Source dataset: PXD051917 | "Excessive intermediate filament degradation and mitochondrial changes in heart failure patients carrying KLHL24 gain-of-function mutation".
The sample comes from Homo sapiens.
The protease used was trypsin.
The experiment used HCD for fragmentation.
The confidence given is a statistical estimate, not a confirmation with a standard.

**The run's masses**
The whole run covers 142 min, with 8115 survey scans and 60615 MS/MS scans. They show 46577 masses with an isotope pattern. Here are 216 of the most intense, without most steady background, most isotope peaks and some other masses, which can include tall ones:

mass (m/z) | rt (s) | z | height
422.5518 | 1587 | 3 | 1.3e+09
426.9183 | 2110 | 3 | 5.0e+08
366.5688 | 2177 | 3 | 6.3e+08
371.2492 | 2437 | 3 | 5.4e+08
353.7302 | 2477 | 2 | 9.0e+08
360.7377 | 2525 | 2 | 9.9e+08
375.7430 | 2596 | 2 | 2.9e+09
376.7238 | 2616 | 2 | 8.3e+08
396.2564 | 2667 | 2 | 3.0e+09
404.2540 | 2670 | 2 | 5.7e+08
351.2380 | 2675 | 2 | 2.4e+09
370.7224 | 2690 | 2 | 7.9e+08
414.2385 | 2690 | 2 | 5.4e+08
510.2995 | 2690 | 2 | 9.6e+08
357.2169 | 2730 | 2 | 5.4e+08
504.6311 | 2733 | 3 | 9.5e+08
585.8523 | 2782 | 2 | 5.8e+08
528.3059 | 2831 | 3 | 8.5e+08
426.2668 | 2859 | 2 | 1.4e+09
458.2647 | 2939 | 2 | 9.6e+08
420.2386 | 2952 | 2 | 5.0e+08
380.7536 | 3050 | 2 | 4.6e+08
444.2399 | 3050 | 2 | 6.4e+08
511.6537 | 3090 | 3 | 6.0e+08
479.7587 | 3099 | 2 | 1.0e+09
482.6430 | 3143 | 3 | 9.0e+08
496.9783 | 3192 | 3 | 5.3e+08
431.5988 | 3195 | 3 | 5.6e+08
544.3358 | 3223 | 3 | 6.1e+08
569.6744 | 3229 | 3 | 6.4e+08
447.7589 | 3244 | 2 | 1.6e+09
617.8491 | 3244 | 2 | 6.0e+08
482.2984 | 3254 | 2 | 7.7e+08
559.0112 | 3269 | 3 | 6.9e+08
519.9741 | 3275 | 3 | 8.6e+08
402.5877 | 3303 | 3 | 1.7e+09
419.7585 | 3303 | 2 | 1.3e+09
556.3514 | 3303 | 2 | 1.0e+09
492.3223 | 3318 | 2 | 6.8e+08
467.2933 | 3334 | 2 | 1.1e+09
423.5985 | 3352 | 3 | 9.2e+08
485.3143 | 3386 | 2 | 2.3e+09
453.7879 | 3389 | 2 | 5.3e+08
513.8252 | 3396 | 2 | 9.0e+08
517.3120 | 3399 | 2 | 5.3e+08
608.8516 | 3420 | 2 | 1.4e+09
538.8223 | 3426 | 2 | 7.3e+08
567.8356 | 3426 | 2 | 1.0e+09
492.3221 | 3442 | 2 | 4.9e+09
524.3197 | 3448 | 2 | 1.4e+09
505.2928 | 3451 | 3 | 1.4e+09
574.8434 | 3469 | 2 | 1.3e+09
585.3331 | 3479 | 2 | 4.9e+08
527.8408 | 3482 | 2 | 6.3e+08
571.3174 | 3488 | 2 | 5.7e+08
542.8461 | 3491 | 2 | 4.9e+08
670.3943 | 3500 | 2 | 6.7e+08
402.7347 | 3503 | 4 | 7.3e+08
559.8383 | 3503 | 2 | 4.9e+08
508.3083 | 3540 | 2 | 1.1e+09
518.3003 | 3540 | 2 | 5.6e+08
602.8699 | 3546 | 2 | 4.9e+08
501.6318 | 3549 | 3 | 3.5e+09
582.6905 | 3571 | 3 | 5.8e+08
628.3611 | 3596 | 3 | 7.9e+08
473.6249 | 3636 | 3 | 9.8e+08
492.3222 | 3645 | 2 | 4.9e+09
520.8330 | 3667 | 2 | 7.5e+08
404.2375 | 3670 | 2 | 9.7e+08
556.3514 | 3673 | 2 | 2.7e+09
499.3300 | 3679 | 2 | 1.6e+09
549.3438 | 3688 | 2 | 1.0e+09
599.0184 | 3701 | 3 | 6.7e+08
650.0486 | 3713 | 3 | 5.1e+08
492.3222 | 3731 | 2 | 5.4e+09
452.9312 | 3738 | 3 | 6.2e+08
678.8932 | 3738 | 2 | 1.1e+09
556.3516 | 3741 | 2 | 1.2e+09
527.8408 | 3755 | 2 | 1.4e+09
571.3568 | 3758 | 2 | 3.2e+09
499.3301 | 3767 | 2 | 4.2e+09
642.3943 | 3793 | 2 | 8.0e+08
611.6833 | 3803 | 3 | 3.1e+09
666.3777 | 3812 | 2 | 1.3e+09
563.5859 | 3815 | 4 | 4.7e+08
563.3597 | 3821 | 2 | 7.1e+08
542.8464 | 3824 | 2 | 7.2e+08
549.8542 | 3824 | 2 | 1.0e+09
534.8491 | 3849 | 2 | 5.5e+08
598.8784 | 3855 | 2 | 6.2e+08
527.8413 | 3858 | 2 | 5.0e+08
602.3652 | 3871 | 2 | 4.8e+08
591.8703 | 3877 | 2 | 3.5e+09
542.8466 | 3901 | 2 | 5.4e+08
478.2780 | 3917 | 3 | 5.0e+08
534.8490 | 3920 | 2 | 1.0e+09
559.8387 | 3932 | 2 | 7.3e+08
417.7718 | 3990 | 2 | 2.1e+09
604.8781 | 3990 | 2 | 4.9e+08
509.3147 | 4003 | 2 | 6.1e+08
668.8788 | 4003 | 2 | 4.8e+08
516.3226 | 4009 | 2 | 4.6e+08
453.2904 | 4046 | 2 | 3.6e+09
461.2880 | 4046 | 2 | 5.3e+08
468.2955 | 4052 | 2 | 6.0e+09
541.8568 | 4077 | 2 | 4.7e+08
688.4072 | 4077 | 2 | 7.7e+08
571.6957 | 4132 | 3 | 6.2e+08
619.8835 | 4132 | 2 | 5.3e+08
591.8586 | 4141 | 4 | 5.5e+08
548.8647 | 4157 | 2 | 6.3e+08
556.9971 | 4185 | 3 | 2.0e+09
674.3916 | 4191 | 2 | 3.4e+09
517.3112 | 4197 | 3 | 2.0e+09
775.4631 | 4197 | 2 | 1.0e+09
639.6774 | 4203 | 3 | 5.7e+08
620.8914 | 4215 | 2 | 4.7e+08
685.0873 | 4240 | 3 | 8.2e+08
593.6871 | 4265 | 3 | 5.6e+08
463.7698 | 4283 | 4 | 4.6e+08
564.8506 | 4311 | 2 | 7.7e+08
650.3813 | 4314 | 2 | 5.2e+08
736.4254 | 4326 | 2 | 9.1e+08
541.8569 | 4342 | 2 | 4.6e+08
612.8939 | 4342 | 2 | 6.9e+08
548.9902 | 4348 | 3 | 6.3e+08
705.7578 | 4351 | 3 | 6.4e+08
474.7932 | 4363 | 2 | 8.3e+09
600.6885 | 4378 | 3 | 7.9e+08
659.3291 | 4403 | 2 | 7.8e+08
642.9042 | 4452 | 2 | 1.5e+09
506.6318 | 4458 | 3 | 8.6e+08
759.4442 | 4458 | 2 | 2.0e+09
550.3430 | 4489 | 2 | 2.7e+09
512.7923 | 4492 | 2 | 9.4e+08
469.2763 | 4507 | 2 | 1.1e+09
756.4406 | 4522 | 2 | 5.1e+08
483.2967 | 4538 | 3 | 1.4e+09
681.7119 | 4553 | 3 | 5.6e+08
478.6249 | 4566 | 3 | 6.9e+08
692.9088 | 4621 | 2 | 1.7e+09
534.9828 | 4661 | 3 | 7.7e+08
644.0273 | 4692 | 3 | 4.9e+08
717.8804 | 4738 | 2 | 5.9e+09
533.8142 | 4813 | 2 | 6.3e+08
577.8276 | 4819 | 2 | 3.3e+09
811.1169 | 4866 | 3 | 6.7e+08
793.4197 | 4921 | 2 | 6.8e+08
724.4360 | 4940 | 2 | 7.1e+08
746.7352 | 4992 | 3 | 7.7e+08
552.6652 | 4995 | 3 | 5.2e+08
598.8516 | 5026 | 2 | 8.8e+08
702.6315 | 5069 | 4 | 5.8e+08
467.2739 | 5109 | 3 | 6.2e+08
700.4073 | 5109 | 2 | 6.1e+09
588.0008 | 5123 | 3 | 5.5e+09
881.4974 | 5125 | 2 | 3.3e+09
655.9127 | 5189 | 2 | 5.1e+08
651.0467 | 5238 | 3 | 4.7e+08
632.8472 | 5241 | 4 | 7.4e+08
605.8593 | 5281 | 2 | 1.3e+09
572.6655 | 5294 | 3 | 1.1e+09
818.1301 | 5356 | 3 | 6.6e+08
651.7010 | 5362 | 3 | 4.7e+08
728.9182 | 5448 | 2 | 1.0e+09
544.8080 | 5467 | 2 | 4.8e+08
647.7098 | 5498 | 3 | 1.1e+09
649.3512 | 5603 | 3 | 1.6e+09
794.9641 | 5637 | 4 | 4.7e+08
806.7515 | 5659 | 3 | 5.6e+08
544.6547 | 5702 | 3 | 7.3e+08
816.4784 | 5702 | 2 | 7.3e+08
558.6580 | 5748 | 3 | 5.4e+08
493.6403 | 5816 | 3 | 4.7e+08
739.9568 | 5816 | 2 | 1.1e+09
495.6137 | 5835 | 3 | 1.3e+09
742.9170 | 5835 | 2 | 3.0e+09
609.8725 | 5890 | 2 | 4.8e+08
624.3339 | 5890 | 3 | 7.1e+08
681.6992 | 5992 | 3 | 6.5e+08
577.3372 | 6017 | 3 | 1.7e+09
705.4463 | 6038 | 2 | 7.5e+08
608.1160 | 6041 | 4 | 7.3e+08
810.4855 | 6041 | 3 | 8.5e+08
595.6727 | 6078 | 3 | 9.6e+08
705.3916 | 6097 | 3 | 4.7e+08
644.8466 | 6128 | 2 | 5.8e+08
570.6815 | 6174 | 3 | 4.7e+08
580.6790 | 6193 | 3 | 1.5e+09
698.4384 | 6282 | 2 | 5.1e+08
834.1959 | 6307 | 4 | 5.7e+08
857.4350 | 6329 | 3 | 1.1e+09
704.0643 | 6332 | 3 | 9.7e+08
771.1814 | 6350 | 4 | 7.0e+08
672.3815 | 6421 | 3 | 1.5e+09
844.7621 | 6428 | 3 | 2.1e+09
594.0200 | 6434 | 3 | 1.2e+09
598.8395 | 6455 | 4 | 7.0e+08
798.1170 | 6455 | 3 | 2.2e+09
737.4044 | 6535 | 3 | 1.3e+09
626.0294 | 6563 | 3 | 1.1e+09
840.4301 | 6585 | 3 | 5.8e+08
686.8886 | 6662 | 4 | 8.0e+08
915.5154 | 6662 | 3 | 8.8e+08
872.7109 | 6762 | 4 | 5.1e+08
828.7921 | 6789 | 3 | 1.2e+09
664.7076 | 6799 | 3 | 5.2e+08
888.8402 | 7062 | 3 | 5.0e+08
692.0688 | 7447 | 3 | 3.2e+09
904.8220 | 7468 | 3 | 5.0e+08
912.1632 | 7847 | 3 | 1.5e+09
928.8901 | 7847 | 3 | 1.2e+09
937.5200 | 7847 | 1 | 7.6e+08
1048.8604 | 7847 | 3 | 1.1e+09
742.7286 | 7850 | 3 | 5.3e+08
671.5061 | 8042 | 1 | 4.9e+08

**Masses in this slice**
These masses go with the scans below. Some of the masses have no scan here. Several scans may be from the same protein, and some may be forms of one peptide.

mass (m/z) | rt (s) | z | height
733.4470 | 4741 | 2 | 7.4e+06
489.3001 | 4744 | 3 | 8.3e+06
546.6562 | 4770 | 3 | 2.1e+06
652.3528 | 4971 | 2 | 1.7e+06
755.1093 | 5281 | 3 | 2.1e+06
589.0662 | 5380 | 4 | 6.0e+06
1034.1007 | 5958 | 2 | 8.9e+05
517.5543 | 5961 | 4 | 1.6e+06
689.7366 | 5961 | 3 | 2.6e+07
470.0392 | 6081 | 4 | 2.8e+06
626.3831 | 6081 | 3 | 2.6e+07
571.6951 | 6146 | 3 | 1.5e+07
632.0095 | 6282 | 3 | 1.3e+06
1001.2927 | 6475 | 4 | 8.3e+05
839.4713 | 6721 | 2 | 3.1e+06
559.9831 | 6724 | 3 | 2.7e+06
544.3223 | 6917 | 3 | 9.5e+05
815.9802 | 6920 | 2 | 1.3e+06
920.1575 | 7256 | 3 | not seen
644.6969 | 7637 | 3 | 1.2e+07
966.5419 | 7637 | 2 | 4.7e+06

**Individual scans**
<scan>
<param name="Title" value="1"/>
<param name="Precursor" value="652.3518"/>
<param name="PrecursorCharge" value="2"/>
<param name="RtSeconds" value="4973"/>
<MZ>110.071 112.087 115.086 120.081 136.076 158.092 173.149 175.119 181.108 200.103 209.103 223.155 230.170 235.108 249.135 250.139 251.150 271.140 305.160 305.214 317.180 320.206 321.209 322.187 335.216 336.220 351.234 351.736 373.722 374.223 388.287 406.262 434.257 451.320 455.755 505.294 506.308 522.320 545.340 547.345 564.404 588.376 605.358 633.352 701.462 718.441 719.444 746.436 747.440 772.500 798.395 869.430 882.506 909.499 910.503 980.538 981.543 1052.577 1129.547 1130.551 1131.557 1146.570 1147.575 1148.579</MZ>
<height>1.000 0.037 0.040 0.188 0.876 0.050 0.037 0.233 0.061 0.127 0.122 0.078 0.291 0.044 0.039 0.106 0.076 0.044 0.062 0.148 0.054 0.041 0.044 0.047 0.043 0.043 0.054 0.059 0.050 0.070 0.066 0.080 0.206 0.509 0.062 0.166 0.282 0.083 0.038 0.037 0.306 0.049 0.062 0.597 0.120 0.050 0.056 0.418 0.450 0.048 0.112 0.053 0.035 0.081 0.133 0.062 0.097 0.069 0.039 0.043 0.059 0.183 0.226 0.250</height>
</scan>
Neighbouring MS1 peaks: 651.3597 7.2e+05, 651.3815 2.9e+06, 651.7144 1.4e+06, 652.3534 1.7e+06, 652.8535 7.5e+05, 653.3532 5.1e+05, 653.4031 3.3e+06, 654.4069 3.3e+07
Peak labels: 112.087 Imm-R-NH3; 120.081 Imm-F; 136.076 Imm-Y; 158.092 y1-NH3; 175.119 y1; 305.160 y2-NH3; 305.214 tag ion; 322.187 y2; 406.262 b1; 506.308 y4; 798.395 b4; 869.430 b5
Ranking:
  (+304.21)-TYNDALFR, 99%
Likely co-fragmented peptide: (+304.21)-EAQLYAAQAHLK(+304.21), 3+, precursor 651.05. Ions: 451.320 y1; 505.294 b2; 564.404 y2; 633.352 b3; 701.462 y3; 746.436 b4; 772.500 y4; 909.499 b5; 980.538 b6

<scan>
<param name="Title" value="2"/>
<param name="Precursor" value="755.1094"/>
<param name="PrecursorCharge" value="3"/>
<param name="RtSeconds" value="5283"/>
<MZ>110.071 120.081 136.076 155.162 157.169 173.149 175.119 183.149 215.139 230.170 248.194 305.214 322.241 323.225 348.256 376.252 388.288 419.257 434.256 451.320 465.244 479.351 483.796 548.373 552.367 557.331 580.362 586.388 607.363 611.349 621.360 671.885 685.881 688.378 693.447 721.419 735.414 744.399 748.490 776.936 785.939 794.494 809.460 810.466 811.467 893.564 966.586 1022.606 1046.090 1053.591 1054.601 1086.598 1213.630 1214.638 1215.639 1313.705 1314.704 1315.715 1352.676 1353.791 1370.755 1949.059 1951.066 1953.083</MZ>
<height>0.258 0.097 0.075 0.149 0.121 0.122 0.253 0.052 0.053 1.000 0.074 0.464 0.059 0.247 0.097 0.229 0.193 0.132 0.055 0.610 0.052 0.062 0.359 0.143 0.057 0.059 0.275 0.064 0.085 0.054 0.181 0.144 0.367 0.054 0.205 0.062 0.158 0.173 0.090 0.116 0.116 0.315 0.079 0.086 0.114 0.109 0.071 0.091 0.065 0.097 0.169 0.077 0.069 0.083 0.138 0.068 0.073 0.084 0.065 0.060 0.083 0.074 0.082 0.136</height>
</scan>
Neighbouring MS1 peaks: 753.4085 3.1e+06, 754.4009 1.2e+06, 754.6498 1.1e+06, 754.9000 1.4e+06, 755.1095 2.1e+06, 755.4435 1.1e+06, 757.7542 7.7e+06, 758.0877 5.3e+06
Peak labels: 120.081 Imm-F; 305.214 tag ion; 419.257 b1; 451.320 y1; 483.796 b3++; 557.331 b4++; 580.362 y2; 621.360 b5++; 685.881 b6++; 693.447 y3; 735.414 b7++; 776.936 b8-H2O++; 785.939 b8++; 794.494 y4; 893.564 y5; 966.586 b3; 1022.606 y6; 1370.755 b6
Ranking:
  (+304.21)-NK(+304.21)DFQEVTLEK(+304.21), 99%

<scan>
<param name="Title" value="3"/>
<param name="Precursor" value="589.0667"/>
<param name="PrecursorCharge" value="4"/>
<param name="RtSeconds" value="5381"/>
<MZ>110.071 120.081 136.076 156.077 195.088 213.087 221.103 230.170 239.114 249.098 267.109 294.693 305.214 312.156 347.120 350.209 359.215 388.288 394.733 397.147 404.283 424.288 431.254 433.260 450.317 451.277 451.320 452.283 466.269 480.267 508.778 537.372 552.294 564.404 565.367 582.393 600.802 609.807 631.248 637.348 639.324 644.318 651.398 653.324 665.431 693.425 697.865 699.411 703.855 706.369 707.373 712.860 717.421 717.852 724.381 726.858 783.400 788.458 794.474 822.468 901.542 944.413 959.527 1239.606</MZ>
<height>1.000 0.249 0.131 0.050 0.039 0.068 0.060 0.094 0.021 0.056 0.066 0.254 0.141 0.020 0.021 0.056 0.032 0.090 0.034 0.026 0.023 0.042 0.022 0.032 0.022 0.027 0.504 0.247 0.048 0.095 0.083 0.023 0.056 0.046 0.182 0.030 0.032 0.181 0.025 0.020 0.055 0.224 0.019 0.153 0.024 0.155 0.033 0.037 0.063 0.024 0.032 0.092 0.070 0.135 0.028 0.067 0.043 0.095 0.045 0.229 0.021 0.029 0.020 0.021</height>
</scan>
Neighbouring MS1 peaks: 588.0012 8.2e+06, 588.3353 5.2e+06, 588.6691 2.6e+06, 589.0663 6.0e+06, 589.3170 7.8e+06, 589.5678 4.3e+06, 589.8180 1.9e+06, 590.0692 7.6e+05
Peak labels: 110.071 Imm-H; 120.081 Imm-F; 195.088 internal HG; 239.114 internal EH-CO; 249.098 internal EH-H2O; 267.109 internal EH; 294.693 y2++; 305.214 tag ion; 347.120 internal GSDS; 350.209 y6+++; 359.215 y3++; 394.733 y4++; 397.147 internal HGSD; 424.288 a1; 451.277 y5++; 451.320 y1; 452.283 b1; 480.267 b5++; 508.778 b6++; 537.372 a2; 552.294 b7++; 565.367 b2; 600.802 b8-H2O++; 609.807 b8++; 644.318 b9-H2O++; 653.324 b9++; 665.431 a3; 693.425 b3; 697.865 y10++; 699.411 y3-H2O; 717.421 y3; 717.852 b10-H2O++; 726.858 b10++; 783.400 b11++; 788.458 y4; 794.474 a4; 822.468 b4; 901.542 y5; 959.527 b5
Ranking:
  (+304.21)-FLQEHGSDSFLAEHK(+304.21), 99%

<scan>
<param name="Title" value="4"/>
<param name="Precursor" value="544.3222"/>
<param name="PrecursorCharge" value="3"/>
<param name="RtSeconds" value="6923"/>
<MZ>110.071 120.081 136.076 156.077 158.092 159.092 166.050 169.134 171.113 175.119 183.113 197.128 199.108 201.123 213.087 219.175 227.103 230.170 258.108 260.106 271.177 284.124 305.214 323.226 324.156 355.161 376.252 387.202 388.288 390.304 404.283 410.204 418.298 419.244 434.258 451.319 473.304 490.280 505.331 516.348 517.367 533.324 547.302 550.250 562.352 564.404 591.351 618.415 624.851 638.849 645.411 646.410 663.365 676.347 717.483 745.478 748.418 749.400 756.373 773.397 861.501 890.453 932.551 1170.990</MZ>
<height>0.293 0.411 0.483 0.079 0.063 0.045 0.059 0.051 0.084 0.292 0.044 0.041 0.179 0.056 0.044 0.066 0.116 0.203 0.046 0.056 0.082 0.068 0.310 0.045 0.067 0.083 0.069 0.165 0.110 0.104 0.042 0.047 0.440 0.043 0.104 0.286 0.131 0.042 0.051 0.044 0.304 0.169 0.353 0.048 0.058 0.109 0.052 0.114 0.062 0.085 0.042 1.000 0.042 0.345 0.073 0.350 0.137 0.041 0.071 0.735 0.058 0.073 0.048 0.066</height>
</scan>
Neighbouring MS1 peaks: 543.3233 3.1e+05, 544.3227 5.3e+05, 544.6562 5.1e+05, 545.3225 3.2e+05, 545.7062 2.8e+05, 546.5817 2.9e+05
Peak labels: 158.092 y1-NH3; 175.119 y1; 199.108 internal PE-CO; 227.103 internal PE; 258.108 internal EGA; 260.106 internal GAM; 271.177 y2-NH3; 284.124 internal PEG; 305.214 tag ion; 355.161 internal PEGA; 387.202 y7++; 390.304 a1; 418.298 b1; 419.244 y3; 490.280 y4; 517.367 b2; 547.302 y5; 618.415 a3; 646.410 b3; 676.347 y6; 717.483 a4; 745.478 b4; 756.373 y7-NH3; 773.397 y7
Ranking:
  (+304.21)-LVEVIPEGAMLR, 99%

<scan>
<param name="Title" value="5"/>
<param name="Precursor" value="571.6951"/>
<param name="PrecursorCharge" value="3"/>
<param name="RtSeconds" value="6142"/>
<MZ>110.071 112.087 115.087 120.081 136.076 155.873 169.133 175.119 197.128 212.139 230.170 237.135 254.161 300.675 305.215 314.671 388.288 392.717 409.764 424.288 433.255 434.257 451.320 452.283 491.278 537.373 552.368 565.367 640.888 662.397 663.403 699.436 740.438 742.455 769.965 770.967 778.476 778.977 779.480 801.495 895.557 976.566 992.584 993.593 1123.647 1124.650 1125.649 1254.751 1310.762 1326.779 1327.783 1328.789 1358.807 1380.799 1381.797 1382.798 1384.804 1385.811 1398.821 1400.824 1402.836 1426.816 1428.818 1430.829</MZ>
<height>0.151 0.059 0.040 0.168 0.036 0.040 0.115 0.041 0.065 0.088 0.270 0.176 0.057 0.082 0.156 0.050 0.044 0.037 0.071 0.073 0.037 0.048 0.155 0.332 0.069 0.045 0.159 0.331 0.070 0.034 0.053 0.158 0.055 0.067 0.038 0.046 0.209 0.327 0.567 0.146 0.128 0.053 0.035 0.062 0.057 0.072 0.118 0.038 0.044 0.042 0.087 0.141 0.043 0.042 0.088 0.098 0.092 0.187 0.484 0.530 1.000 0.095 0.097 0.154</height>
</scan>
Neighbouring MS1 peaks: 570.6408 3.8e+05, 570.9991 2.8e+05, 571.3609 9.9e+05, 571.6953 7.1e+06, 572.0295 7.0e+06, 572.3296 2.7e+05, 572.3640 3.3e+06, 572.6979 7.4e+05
Peak labels: 112.087 Imm-R-NH3; 120.081 Imm-F; 305.215 tag ion; 409.764 b4++; 424.288 a1; 451.320 y1; 452.283 b1; 537.373 a2; 552.368 y2; 565.367 b2; 699.436 y3; 801.495 b4-NH3; 895.557 y5
Ranking:
  (+304.21)-FLPRPVFTK(+304.21), 99%

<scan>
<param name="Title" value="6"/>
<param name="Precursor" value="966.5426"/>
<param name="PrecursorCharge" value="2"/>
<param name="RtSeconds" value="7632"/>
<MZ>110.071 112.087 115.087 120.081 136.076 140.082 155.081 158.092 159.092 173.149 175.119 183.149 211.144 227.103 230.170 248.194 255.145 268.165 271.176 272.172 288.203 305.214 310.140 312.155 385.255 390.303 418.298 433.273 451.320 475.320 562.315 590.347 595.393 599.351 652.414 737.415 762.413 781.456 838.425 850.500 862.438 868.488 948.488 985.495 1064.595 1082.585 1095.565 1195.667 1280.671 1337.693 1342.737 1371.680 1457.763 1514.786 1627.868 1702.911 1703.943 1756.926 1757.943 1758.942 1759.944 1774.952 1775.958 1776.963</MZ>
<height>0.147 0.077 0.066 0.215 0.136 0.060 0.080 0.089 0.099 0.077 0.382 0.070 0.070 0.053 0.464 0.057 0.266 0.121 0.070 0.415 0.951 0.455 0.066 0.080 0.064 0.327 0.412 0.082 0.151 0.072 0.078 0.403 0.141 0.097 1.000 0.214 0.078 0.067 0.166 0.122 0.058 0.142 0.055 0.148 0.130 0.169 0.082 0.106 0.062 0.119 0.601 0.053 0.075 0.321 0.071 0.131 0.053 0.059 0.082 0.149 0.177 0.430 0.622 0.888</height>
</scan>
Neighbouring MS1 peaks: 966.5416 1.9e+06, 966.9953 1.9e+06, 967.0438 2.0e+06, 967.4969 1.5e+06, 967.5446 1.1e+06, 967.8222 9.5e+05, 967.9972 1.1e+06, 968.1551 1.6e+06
Peak labels: 112.087 Imm-R-NH3; 120.081 Imm-F; 155.081 internal GP; 158.092 y1-NH3; 175.119 y1; 183.149 internal PL-CO; 211.144 internal PL; 255.145 y2-NH3; 268.165 internal GPL; 272.172 y2; 305.214 tag ion; 385.255 y3; 390.303 a1; 418.298 b1; 475.320 b2; 590.347 b3; 595.393 y5; 652.414 y6; 737.415 b4; 781.456 y7; 850.500 b5; 868.488 y8; 1064.595 b7; 1082.585 y10; 1195.667 y11; 1280.671 b9; 1337.693 b10; 1342.737 y12; 1457.763 y13; 1514.786 y14
Ranking:
  (+304.21)-IGDFIDVSEGPLIPR, 99%
Likely co-fragmented peptide: (+304.21)-QEFEFWYPVDLR, 2+, precursor 966.99. Ions: 288.203 y2; 562.315 b2; 599.351 y5; 762.413 y6; 838.425 b4; 948.488 y7; 985.495 b5; 1095.565 y8; 1371.680 y10

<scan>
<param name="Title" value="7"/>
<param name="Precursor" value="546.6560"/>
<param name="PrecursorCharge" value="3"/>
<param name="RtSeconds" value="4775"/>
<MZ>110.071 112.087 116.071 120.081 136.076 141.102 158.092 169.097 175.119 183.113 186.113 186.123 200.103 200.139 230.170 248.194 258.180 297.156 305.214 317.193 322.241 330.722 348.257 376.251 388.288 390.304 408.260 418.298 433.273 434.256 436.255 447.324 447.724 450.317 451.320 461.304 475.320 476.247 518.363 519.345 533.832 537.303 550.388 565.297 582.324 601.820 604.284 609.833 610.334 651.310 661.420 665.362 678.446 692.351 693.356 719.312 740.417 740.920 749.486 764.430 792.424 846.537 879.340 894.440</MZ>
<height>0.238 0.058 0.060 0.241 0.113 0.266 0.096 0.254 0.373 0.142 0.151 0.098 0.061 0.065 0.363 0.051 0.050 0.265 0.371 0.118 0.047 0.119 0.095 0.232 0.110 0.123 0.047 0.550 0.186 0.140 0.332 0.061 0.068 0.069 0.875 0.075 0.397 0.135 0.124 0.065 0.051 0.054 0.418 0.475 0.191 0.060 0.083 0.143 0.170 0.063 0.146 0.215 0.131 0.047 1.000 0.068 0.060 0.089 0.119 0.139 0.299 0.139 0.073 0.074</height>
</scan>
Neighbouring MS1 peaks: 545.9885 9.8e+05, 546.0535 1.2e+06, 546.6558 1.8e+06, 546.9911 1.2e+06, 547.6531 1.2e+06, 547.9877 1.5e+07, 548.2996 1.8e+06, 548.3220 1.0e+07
Peak labels: 297.156 internal PAQ; 305.214 tag ion; 408.260 a1; 436.255 b1; 451.320 y1; 537.303 a2; 550.388 y2; 565.297 b2; 661.420 y3-NH3; 665.362 a3; 678.446 y3; 693.356 b3; 749.486 y4; 764.430 a4; 792.424 b4; 846.537 y5
Ranking:
  (+304.21)-MEQVPAQVK(+304.21), 99%

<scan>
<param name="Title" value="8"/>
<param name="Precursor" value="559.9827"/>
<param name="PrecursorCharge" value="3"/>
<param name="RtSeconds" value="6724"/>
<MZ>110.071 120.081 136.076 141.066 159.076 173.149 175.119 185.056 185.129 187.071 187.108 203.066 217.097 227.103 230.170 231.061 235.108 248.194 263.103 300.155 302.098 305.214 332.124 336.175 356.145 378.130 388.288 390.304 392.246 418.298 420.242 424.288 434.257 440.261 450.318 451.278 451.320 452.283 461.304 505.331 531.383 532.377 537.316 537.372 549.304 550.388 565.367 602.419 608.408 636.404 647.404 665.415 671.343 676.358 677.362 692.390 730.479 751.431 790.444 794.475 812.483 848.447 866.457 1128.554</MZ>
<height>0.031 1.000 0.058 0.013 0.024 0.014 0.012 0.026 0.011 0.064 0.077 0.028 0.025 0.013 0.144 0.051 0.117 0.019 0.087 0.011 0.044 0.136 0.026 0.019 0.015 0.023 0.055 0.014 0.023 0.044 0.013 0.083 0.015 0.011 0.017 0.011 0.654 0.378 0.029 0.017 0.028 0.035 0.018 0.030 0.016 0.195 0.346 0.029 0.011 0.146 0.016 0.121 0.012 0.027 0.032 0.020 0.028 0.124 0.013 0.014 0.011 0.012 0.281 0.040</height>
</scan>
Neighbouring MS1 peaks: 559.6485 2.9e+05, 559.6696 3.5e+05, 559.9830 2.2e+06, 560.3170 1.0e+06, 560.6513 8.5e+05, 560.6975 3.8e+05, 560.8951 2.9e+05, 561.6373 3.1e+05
Peak labels: 120.081 Imm-F; 159.076 internal AD-CO; 185.129 internal LA; 187.071 internal AD; 203.066 internal DD-CO; 231.061 internal DD; 235.108 internal DF-CO; 263.103 internal DF; 300.155 internal LAD; 302.098 internal ADD; 305.214 tag ion; 378.130 internal DDF; 424.288 a1; 451.320 y1; 452.283 b1; 532.377 y2-H2O; 537.372 a2; 550.388 y2; 565.367 b2; 608.408 a3; 636.404 b3; 647.404 y3-H2O; 665.415 y3; 751.431 b4; 794.475 y4-H2O; 812.483 y4; 848.447 b5-H2O; 866.457 b5; 1128.554 b7
Ranking:
  (+304.21)-FLADDFDVK(+304.21), 99%

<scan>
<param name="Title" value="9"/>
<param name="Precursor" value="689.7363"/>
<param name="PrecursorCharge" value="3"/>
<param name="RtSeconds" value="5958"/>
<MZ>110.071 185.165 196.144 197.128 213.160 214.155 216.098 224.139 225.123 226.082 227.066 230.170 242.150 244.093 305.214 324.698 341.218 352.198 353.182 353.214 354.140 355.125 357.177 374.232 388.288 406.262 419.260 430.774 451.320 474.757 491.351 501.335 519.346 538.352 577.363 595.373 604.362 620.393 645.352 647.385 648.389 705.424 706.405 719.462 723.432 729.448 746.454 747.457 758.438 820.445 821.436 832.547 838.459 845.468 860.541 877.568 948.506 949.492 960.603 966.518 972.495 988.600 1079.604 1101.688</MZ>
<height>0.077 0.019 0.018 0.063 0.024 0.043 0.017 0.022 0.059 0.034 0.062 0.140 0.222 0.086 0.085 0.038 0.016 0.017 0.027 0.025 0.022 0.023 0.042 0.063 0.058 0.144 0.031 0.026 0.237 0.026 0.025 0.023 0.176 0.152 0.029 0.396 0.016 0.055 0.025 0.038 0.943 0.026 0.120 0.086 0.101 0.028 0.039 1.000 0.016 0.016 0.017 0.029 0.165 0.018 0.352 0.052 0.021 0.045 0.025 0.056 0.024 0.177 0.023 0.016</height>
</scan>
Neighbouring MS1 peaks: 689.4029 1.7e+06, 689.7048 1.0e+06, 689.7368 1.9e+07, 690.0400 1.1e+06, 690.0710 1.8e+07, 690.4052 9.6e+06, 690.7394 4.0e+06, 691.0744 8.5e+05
Peak labels: 185.165 internal VL-CO; 213.160 internal VL; 214.155 internal LQ-CO; 216.098 internal QD-CO; 242.150 internal LQ; 244.093 internal QD; 305.214 tag ion; 341.218 internal VLQ; 353.214 y4-H2O++; 357.177 internal LQD; 406.262 b1; 451.320 y1; 474.757 y6-H2O++; 491.351 a2; 501.335 b2-H2O; 519.346 b2; 538.352 y2; 577.363 y3-H2O; 595.373 y3; 620.393 a3; 648.389 b3; 705.424 y4-H2O; 706.405 y4-NH3; 719.462 a4; 723.432 y4; 729.448 b4-H2O; 747.457 b4; 820.445 y5-H2O; 821.436 y5-NH3; 832.547 a5; 838.459 y5; 860.541 b5; 948.506 y6-H2O; 949.492 y6-NH3; 960.603 a6; 966.518 y6; 988.600 b6; 1079.604 y7; 1101.688 b7
Ranking:
  (+304.21)-TIEVLQLQDQGSK(+304.21), 99%

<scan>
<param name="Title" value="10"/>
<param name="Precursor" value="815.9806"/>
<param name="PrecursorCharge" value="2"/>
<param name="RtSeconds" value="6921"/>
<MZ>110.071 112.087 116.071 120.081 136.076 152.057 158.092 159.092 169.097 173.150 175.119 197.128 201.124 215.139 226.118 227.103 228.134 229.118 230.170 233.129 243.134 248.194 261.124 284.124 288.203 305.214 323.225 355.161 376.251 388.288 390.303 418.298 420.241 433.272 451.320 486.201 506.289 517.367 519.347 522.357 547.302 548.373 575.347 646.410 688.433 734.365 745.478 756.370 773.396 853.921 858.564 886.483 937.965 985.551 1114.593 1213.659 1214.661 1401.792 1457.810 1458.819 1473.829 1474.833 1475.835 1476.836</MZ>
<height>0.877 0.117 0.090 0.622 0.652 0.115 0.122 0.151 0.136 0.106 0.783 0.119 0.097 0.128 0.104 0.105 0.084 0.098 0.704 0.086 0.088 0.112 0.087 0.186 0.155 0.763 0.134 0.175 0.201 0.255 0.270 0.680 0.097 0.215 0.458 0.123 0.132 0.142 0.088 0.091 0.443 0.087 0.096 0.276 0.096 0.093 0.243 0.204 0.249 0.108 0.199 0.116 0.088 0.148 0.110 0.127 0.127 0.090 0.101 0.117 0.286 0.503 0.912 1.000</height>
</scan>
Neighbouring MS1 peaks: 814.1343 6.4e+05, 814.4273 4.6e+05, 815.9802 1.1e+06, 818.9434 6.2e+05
The same neutral mass as scan 4, at another charge and at about the same time. The peaks in common include that scan's b1, b2, b3, b4, y1, y5 and y7.
Peak labels: 112.087 Imm-R-NH3; 158.092 y1-NH3; 175.119 y1; 284.124 internal PEG; 288.203 y2; 305.214 tag ion; 355.161 internal PEGA; 390.303 a1; 418.298 b1; 486.201 internal PEGAM; 517.367 b2; 547.302 y5; 646.410 b3; 745.478 b4; 756.370 y7-NH3; 773.396 y7; 858.564 b5; 886.483 y8; 985.551 y9; 1114.593 y10; 1213.659 y11; 1214.661 y11 isotope
Ranking:
  (+304.21)-LVEVIPEGAMLR, 99%

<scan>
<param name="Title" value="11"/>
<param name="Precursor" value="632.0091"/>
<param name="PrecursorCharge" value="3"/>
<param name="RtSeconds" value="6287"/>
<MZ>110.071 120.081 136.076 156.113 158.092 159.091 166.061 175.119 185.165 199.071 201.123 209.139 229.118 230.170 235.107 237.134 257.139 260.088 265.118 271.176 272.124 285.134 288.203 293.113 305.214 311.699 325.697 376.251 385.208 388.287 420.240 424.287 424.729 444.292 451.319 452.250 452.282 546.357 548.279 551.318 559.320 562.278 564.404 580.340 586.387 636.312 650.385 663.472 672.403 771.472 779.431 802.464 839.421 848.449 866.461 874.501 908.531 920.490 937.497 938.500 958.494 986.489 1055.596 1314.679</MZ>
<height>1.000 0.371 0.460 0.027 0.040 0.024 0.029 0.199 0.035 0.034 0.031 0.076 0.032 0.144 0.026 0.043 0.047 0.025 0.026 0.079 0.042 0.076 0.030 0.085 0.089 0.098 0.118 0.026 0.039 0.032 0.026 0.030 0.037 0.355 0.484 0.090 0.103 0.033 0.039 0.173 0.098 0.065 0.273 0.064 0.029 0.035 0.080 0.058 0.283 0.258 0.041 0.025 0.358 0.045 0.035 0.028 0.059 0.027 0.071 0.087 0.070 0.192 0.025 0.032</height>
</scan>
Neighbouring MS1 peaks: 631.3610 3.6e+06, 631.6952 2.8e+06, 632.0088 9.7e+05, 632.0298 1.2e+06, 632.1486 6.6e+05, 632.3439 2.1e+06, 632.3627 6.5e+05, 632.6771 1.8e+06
Peak labels: 136.076 Imm-Y; 305.214 tag ion; 451.319 y1; 452.250 b1; 551.318 b2; 779.431 b4
Ranking:
  (+304.21)-M(+15.99)VEVDIYESGK(+304.21), 40%
  (+304.21)-M(+15.99)VVEDIYESGK(+304.21), 5%
  another sequence or form, 55%
The order of two neighbouring residues is in doubt.

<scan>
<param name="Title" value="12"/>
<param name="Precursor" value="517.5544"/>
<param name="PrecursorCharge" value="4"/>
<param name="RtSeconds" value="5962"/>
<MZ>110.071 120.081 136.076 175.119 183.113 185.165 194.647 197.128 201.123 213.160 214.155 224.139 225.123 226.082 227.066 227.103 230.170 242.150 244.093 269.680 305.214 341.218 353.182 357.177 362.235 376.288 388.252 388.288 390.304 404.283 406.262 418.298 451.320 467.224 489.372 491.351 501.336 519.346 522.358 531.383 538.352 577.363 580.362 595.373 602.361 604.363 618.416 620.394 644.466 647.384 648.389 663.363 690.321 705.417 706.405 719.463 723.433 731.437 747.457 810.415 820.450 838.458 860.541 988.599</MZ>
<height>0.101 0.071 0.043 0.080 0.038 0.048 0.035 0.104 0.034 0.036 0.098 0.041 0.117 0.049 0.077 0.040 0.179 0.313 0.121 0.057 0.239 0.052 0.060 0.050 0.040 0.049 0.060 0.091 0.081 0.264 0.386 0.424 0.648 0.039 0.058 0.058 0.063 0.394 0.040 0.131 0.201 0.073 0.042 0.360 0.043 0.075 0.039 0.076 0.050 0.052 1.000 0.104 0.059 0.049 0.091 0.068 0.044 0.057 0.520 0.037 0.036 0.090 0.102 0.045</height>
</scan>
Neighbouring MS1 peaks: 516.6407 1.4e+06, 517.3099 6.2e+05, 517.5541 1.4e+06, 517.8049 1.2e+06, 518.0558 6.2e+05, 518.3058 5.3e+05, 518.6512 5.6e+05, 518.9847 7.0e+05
The same neutral mass as scan 9, in a different charge state and at about the same time. Shared peaks include that scan's b4, b5, b6, y1, y2, y3, y4 and y5.
Peak labels: 185.165 internal VL-CO; 213.160 internal VL; 214.155 internal LQ-CO; 242.150 internal LQ; 244.093 internal QD; 269.680 y2++; 305.214 tag ion; 341.218 internal VLQ; 357.177 internal LQD; 406.262 b1; 451.320 y1; 491.351 a2; 501.336 b2-H2O; 519.346 b2; 538.352 y2; 577.363 y3-H2O; 595.373 y3; 620.394 a3; 648.389 b3; 705.417 y4-H2O; 706.405 y4-NH3; 719.463 a4; 723.433 y4; 747.457 b4; 820.450 y5-H2O; 838.458 y5; 860.541 b5; 988.599 b6
Ranking:
  (+304.21)-TIEVLQLQDQGSK(+304.21), 99%

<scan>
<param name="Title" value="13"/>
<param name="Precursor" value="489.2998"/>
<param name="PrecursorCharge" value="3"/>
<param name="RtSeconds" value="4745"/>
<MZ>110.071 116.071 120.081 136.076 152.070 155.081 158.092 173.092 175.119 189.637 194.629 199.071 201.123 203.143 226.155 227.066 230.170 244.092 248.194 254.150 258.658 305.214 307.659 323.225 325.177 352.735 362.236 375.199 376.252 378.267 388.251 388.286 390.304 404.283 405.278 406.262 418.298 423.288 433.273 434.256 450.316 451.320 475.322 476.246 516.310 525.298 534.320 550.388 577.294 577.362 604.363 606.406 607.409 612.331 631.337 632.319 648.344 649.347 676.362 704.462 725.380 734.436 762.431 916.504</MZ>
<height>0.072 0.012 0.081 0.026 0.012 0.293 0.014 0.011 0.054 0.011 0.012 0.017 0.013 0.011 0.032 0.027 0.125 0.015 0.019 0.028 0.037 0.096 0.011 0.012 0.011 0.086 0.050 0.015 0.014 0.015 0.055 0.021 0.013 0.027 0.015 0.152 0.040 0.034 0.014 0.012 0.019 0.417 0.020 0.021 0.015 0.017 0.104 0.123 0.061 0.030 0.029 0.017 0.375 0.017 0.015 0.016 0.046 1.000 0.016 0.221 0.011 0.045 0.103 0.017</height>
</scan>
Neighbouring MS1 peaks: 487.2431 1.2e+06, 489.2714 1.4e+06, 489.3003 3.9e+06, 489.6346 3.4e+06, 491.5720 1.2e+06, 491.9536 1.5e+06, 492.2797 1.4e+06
Peak labels: 155.081 internal PG; 244.092 internal QD; 254.150 internal PGV; 305.214 tag ion; 352.735 y4++; 378.267 a1; 406.262 b1; 451.320 y1; 516.310 b2-H2O; 534.320 b2; 550.388 y2; 607.409 y3; 631.337 b3-H2O; 632.319 b3-NH3; 649.347 b3; 704.462 y4; 734.436 a4; 762.431 b4; 916.504 b6
Ranking:
  (+304.21)-TQDLPGVK(+304.21), 99%

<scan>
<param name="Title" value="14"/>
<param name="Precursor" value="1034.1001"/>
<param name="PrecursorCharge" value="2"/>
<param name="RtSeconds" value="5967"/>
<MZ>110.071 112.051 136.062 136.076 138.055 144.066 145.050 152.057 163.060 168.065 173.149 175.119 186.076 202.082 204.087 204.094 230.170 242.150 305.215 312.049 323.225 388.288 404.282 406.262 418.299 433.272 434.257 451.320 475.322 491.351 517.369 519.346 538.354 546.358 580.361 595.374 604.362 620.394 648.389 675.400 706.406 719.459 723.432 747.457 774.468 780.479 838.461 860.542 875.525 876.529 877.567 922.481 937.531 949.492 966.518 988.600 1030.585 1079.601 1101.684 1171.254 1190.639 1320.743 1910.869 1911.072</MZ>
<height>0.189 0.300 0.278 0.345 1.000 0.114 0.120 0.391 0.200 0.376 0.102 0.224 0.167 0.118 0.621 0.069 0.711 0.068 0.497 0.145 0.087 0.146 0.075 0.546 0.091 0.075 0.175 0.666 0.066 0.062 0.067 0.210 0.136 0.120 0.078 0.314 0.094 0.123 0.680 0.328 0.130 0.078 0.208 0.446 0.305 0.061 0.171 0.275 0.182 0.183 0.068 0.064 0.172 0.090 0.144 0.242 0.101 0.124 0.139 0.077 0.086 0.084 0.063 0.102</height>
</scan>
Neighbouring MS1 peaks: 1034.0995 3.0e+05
Same neutral mass as scan 9, at another charge and at about the same time. Recurring here: that scan's b7, y1, y2, y3, y4, y5, y6 and y7.
Peak labels: 305.215 tag ion; 406.262 b1; 451.320 y1; 491.351 a2; 519.346 b2; 538.354 y2; 595.374 y3; 620.394 a3; 648.389 b3; 706.406 y4-NH3; 719.459 a4; 723.432 y4; 747.457 b4; 838.461 y5; 860.542 b5; 949.492 y6-NH3; 966.518 y6; 988.600 b6; 1079.601 y7; 1101.684 b7; 1190.639 y8-NH3; 1320.743 y9
Ranking:
  (+304.21)-TIEVLQLQDQGSK(+304.21), 99%

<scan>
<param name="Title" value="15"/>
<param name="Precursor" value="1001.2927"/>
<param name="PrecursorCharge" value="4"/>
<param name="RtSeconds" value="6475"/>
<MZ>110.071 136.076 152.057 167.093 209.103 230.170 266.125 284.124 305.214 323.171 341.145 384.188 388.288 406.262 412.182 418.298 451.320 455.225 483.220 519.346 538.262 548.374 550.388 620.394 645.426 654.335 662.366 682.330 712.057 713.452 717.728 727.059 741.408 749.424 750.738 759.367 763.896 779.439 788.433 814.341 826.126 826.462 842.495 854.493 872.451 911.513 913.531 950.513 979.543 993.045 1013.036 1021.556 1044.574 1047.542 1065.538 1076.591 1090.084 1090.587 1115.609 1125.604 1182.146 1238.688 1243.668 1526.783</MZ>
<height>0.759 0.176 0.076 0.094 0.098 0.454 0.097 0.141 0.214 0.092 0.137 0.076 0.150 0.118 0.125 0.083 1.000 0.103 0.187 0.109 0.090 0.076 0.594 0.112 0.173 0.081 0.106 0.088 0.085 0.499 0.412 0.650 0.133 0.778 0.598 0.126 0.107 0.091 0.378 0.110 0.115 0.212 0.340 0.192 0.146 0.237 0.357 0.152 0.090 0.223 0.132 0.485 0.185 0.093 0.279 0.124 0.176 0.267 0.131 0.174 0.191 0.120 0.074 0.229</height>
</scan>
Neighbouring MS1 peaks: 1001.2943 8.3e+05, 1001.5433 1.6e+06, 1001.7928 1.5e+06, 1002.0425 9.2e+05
Peak labels: 110.071 Imm-H; 136.076 Imm-Y; 209.103 internal HA; 266.125 internal GHA; 284.124 internal PGE; 305.214 tag ion; 341.145 internal PGEG; 406.262 b1; 412.182 internal PGEGA; 451.320 y1; 483.220 internal PGEGAA; 519.346 b2; 550.388 y2; 620.394 b3; 682.330 internal PLNYGH; 713.452 y3; 727.059 b14+++; 749.424 b8++; 750.738 b15+++; 763.896 y12++; 788.433 b16+++; 826.126 b17+++; 826.462 b17+++ isotope; 842.495 y4; 854.493 b10++; 911.513 b11++; 913.531 y5; 950.513 b6; 993.045 b12++; 1013.036 b13-NH3++; 1021.556 b13++; 1044.574 y6; 1065.538 b7; 1090.084 b14++; 1090.587 b14++ isotope; 1115.609 y7; 1125.604 b15++; 1182.146 b16++; 1238.688 b17++; 1243.668 y9; 1526.783 y12
Ranking:
  (+304.21)-TLTSQDDK(+304.21)PLNYGHALLPGEGAAMAEYVK(+304.21), 99%

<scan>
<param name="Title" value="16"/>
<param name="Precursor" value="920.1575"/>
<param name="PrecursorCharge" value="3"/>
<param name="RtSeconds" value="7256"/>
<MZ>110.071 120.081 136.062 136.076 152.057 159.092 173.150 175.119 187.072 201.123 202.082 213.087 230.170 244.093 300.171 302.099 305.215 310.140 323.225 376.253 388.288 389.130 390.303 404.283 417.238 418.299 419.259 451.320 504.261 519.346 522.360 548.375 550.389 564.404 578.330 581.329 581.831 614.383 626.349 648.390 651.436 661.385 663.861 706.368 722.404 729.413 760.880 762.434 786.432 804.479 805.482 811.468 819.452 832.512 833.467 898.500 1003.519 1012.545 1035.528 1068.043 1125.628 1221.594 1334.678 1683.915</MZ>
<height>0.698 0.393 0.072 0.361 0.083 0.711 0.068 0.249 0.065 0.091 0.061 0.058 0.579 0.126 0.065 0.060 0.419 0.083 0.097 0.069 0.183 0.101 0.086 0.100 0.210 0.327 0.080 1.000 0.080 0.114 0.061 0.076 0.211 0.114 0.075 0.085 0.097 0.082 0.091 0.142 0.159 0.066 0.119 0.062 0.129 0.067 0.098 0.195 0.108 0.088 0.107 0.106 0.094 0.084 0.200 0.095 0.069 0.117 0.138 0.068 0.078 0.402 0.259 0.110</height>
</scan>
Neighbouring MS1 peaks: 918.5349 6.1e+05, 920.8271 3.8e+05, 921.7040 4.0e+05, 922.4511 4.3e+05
Peak labels: 159.092 Imm-W; 187.072 internal DA; 201.123 internal TV; 202.082 internal NS; 244.093 internal EN; 300.171 internal LW; 302.099 internal DAD; 305.215 tag ion; 389.130 internal SDAD; 390.303 a1; 418.299 b1; 451.320 y1; 519.346 b2; 550.389 y2; 648.390 b3; 651.436 y3; 762.434 b4; 811.468 y4; 833.467 b5; 898.500 y5; 1012.545 y6; 1035.528 b7; 1125.628 y7; 1221.594 b9; 1334.678 b10
Ranking:
  (+304.21)-ITENASDADLWLLNSC(+57.02)TVK(+304.21), 99%

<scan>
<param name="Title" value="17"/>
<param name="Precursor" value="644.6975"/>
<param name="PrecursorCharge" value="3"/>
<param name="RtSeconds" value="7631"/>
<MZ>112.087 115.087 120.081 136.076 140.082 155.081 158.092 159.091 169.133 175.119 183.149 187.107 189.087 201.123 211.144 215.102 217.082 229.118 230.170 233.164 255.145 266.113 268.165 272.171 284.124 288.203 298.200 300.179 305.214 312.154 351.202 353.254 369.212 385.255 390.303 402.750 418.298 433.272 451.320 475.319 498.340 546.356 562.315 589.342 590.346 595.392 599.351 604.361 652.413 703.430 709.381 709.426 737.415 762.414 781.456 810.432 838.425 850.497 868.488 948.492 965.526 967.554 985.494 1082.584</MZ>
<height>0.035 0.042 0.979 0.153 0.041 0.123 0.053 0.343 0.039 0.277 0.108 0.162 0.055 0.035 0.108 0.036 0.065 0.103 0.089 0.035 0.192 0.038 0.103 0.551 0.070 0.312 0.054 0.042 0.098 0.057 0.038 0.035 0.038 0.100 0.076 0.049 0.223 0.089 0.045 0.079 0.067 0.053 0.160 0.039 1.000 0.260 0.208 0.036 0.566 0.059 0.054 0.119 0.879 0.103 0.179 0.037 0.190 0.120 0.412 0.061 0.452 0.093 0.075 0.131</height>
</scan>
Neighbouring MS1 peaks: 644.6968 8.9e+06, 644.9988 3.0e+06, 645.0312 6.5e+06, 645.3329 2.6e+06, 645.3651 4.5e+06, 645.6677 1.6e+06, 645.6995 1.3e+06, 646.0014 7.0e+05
Same neutral mass as scan 6, at another charge and at about the same time. The peaks in common include scan 6's y1, y2, y3, y5, y6, y7, y8 and y10.
Peak labels: 112.087 Imm-R-NH3; 120.081 Imm-F; 155.081 internal GP; 158.092 y1-NH3; 175.119 y1; 183.149 internal PL-CO; 187.107 internal VS; 189.087 internal SE-CO; 201.123 internal ID-CO; 211.144 internal PL; 215.102 internal DV; 217.082 internal SE; 229.118 internal ID; 255.145 y2-NH3; 266.113 internal EGP-H2O; 268.165 internal GPL; 272.171 y2; 284.124 internal EGP; 298.200 y5++; 305.214 tag ion; 385.255 y3; 390.303 a1; 418.298 b1; 475.319 b2; 498.340 y4; 590.346 b3; 595.392 y5; 652.413 y6; 737.415 b4; 781.456 y7; 850.497 b5; 868.488 y8; 965.526 b6; 967.554 y9; 1082.584 y10
Ranking:
  (+304.21)-IGDFIDVSEGPLIPR, 99%
Likely co-fragmented peptide: (+304.21)-QEFEFWYPVDLR, 3+, precursor 645.00. Ions: 288.203 y2; 562.315 b2; 599.351 y5; 709.381 b3; 762.414 y6; 838.425 b4; 948.492 y7; 985.494 b5

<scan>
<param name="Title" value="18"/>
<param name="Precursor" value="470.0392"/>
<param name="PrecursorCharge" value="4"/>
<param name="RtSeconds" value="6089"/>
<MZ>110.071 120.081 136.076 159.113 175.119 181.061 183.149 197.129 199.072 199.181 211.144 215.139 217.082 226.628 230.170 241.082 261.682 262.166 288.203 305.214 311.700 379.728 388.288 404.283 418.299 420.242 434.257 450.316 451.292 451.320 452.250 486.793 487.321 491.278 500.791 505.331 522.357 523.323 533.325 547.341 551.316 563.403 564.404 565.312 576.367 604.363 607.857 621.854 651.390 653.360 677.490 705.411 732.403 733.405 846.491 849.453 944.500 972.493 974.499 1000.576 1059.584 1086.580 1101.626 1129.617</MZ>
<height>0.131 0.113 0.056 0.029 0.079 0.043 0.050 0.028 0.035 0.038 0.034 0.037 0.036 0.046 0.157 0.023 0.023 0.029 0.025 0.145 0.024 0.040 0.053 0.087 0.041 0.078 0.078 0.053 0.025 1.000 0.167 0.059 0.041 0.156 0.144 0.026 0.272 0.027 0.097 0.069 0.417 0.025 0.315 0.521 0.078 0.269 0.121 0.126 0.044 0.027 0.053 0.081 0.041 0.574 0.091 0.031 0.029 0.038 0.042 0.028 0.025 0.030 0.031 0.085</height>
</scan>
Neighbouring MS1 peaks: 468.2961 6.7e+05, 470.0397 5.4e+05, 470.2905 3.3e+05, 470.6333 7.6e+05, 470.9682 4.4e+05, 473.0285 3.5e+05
Peak labels: 261.682 y2++; 305.214 tag ion; 379.728 b4++; 451.320 y1; 500.791 b6++; 505.331 y2-NH3; 522.357 y2; 565.312 b7++; 621.854 b8++; 1000.576 b6; 1101.626 a7; 1129.617 b7
Ranking:
  (+304.21)-ARPELEELLAK(+304.21), 99%

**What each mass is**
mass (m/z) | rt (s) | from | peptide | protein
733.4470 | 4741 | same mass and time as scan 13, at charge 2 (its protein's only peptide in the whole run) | (+304.21)-TQDLPGVK(+304.21) | MRPS12 (rests on one peptide)
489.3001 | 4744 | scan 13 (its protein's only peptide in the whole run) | (+304.21)-TQDLPGVK(+304.21) | MRPS12 (rests on one peptide)
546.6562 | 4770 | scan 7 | (+304.21)-MEQVPAQVK(+304.21) | CDKAL1
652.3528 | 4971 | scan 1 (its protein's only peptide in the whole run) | (+304.21)-TYNDALFR | CLDND1 (rests on one peptide)
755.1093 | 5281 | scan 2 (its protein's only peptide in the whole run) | (+304.21)-NK(+304.21)DFQEVTLEK(+304.21) | CIAO3 (or a close relative) (rests on one peptide)
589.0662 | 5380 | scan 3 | (+304.21)-FLQEHGSDSFLAEHK(+304.21) | FKBP3
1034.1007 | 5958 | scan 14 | (+304.21)-TIEVLQLQDQGSK(+304.21) | MRPL48
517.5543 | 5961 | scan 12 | (+304.21)-TIEVLQLQDQGSK(+304.21) | MRPL48
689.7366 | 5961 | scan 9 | (+304.21)-TIEVLQLQDQGSK(+304.21) | MRPL48
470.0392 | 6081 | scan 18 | (+304.21)-ARPELEELLAK(+304.21) | MRPL48
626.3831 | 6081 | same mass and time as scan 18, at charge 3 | (+304.21)-ARPELEELLAK(+304.21) | MRPL48
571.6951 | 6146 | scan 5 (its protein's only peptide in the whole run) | (+304.21)-FLPRPVFTK(+304.21) | GSTM2 (rests on one peptide)
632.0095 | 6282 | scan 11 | (+304.21)-M(+15.99)VEVDIYESGK(+304.21) (only a guess) | CDKAL1, if the peptide is right
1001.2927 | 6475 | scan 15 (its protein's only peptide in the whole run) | (+304.21)-TLTSQDDK(+304.21)PLNYGHALLPGEGAAMAEYVK(+304.21) | NKAP (rests on one peptide)
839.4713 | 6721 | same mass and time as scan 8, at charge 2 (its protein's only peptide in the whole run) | (+304.21)-FLADDFDVK(+304.21) | COG7 (rests on one peptide)
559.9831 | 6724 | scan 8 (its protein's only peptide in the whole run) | (+304.21)-FLADDFDVK(+304.21) | COG7 (rests on one peptide)
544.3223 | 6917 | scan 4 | (+304.21)-LVEVIPEGAMLR | CDKAL1
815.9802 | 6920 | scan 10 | (+304.21)-LVEVIPEGAMLR | CDKAL1
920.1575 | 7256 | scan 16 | (+304.21)-ITENASDADLWLLNSC(+57.02)TVK(+304.21) | CDKAL1
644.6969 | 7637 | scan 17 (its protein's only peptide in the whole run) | (+304.21)-IGDFIDVSEGPLIPR | MRPL39 (rests on one peptide)
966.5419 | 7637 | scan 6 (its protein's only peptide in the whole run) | (+304.21)-IGDFIDVSEGPLIPR | MRPL39 (rests on one peptide)

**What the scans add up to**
- Scans 4, 7, 10 and 16: 3 peptides of Threonylcarbamoyladenosine tRNA methylthiotransferase (CDKAL1, Q5VV42). These scans cover residues 94-112, 278-289 and 405-413 of its 579 residues. Scan 11 may belong here too.
- Scans 9, 12, 14 and 18: 2 peptides of Large ribosomal subunit protein mL48 (MRPL48, Q96GC5). These scans cover residues 131-143 and 200-210 of its 212 residues.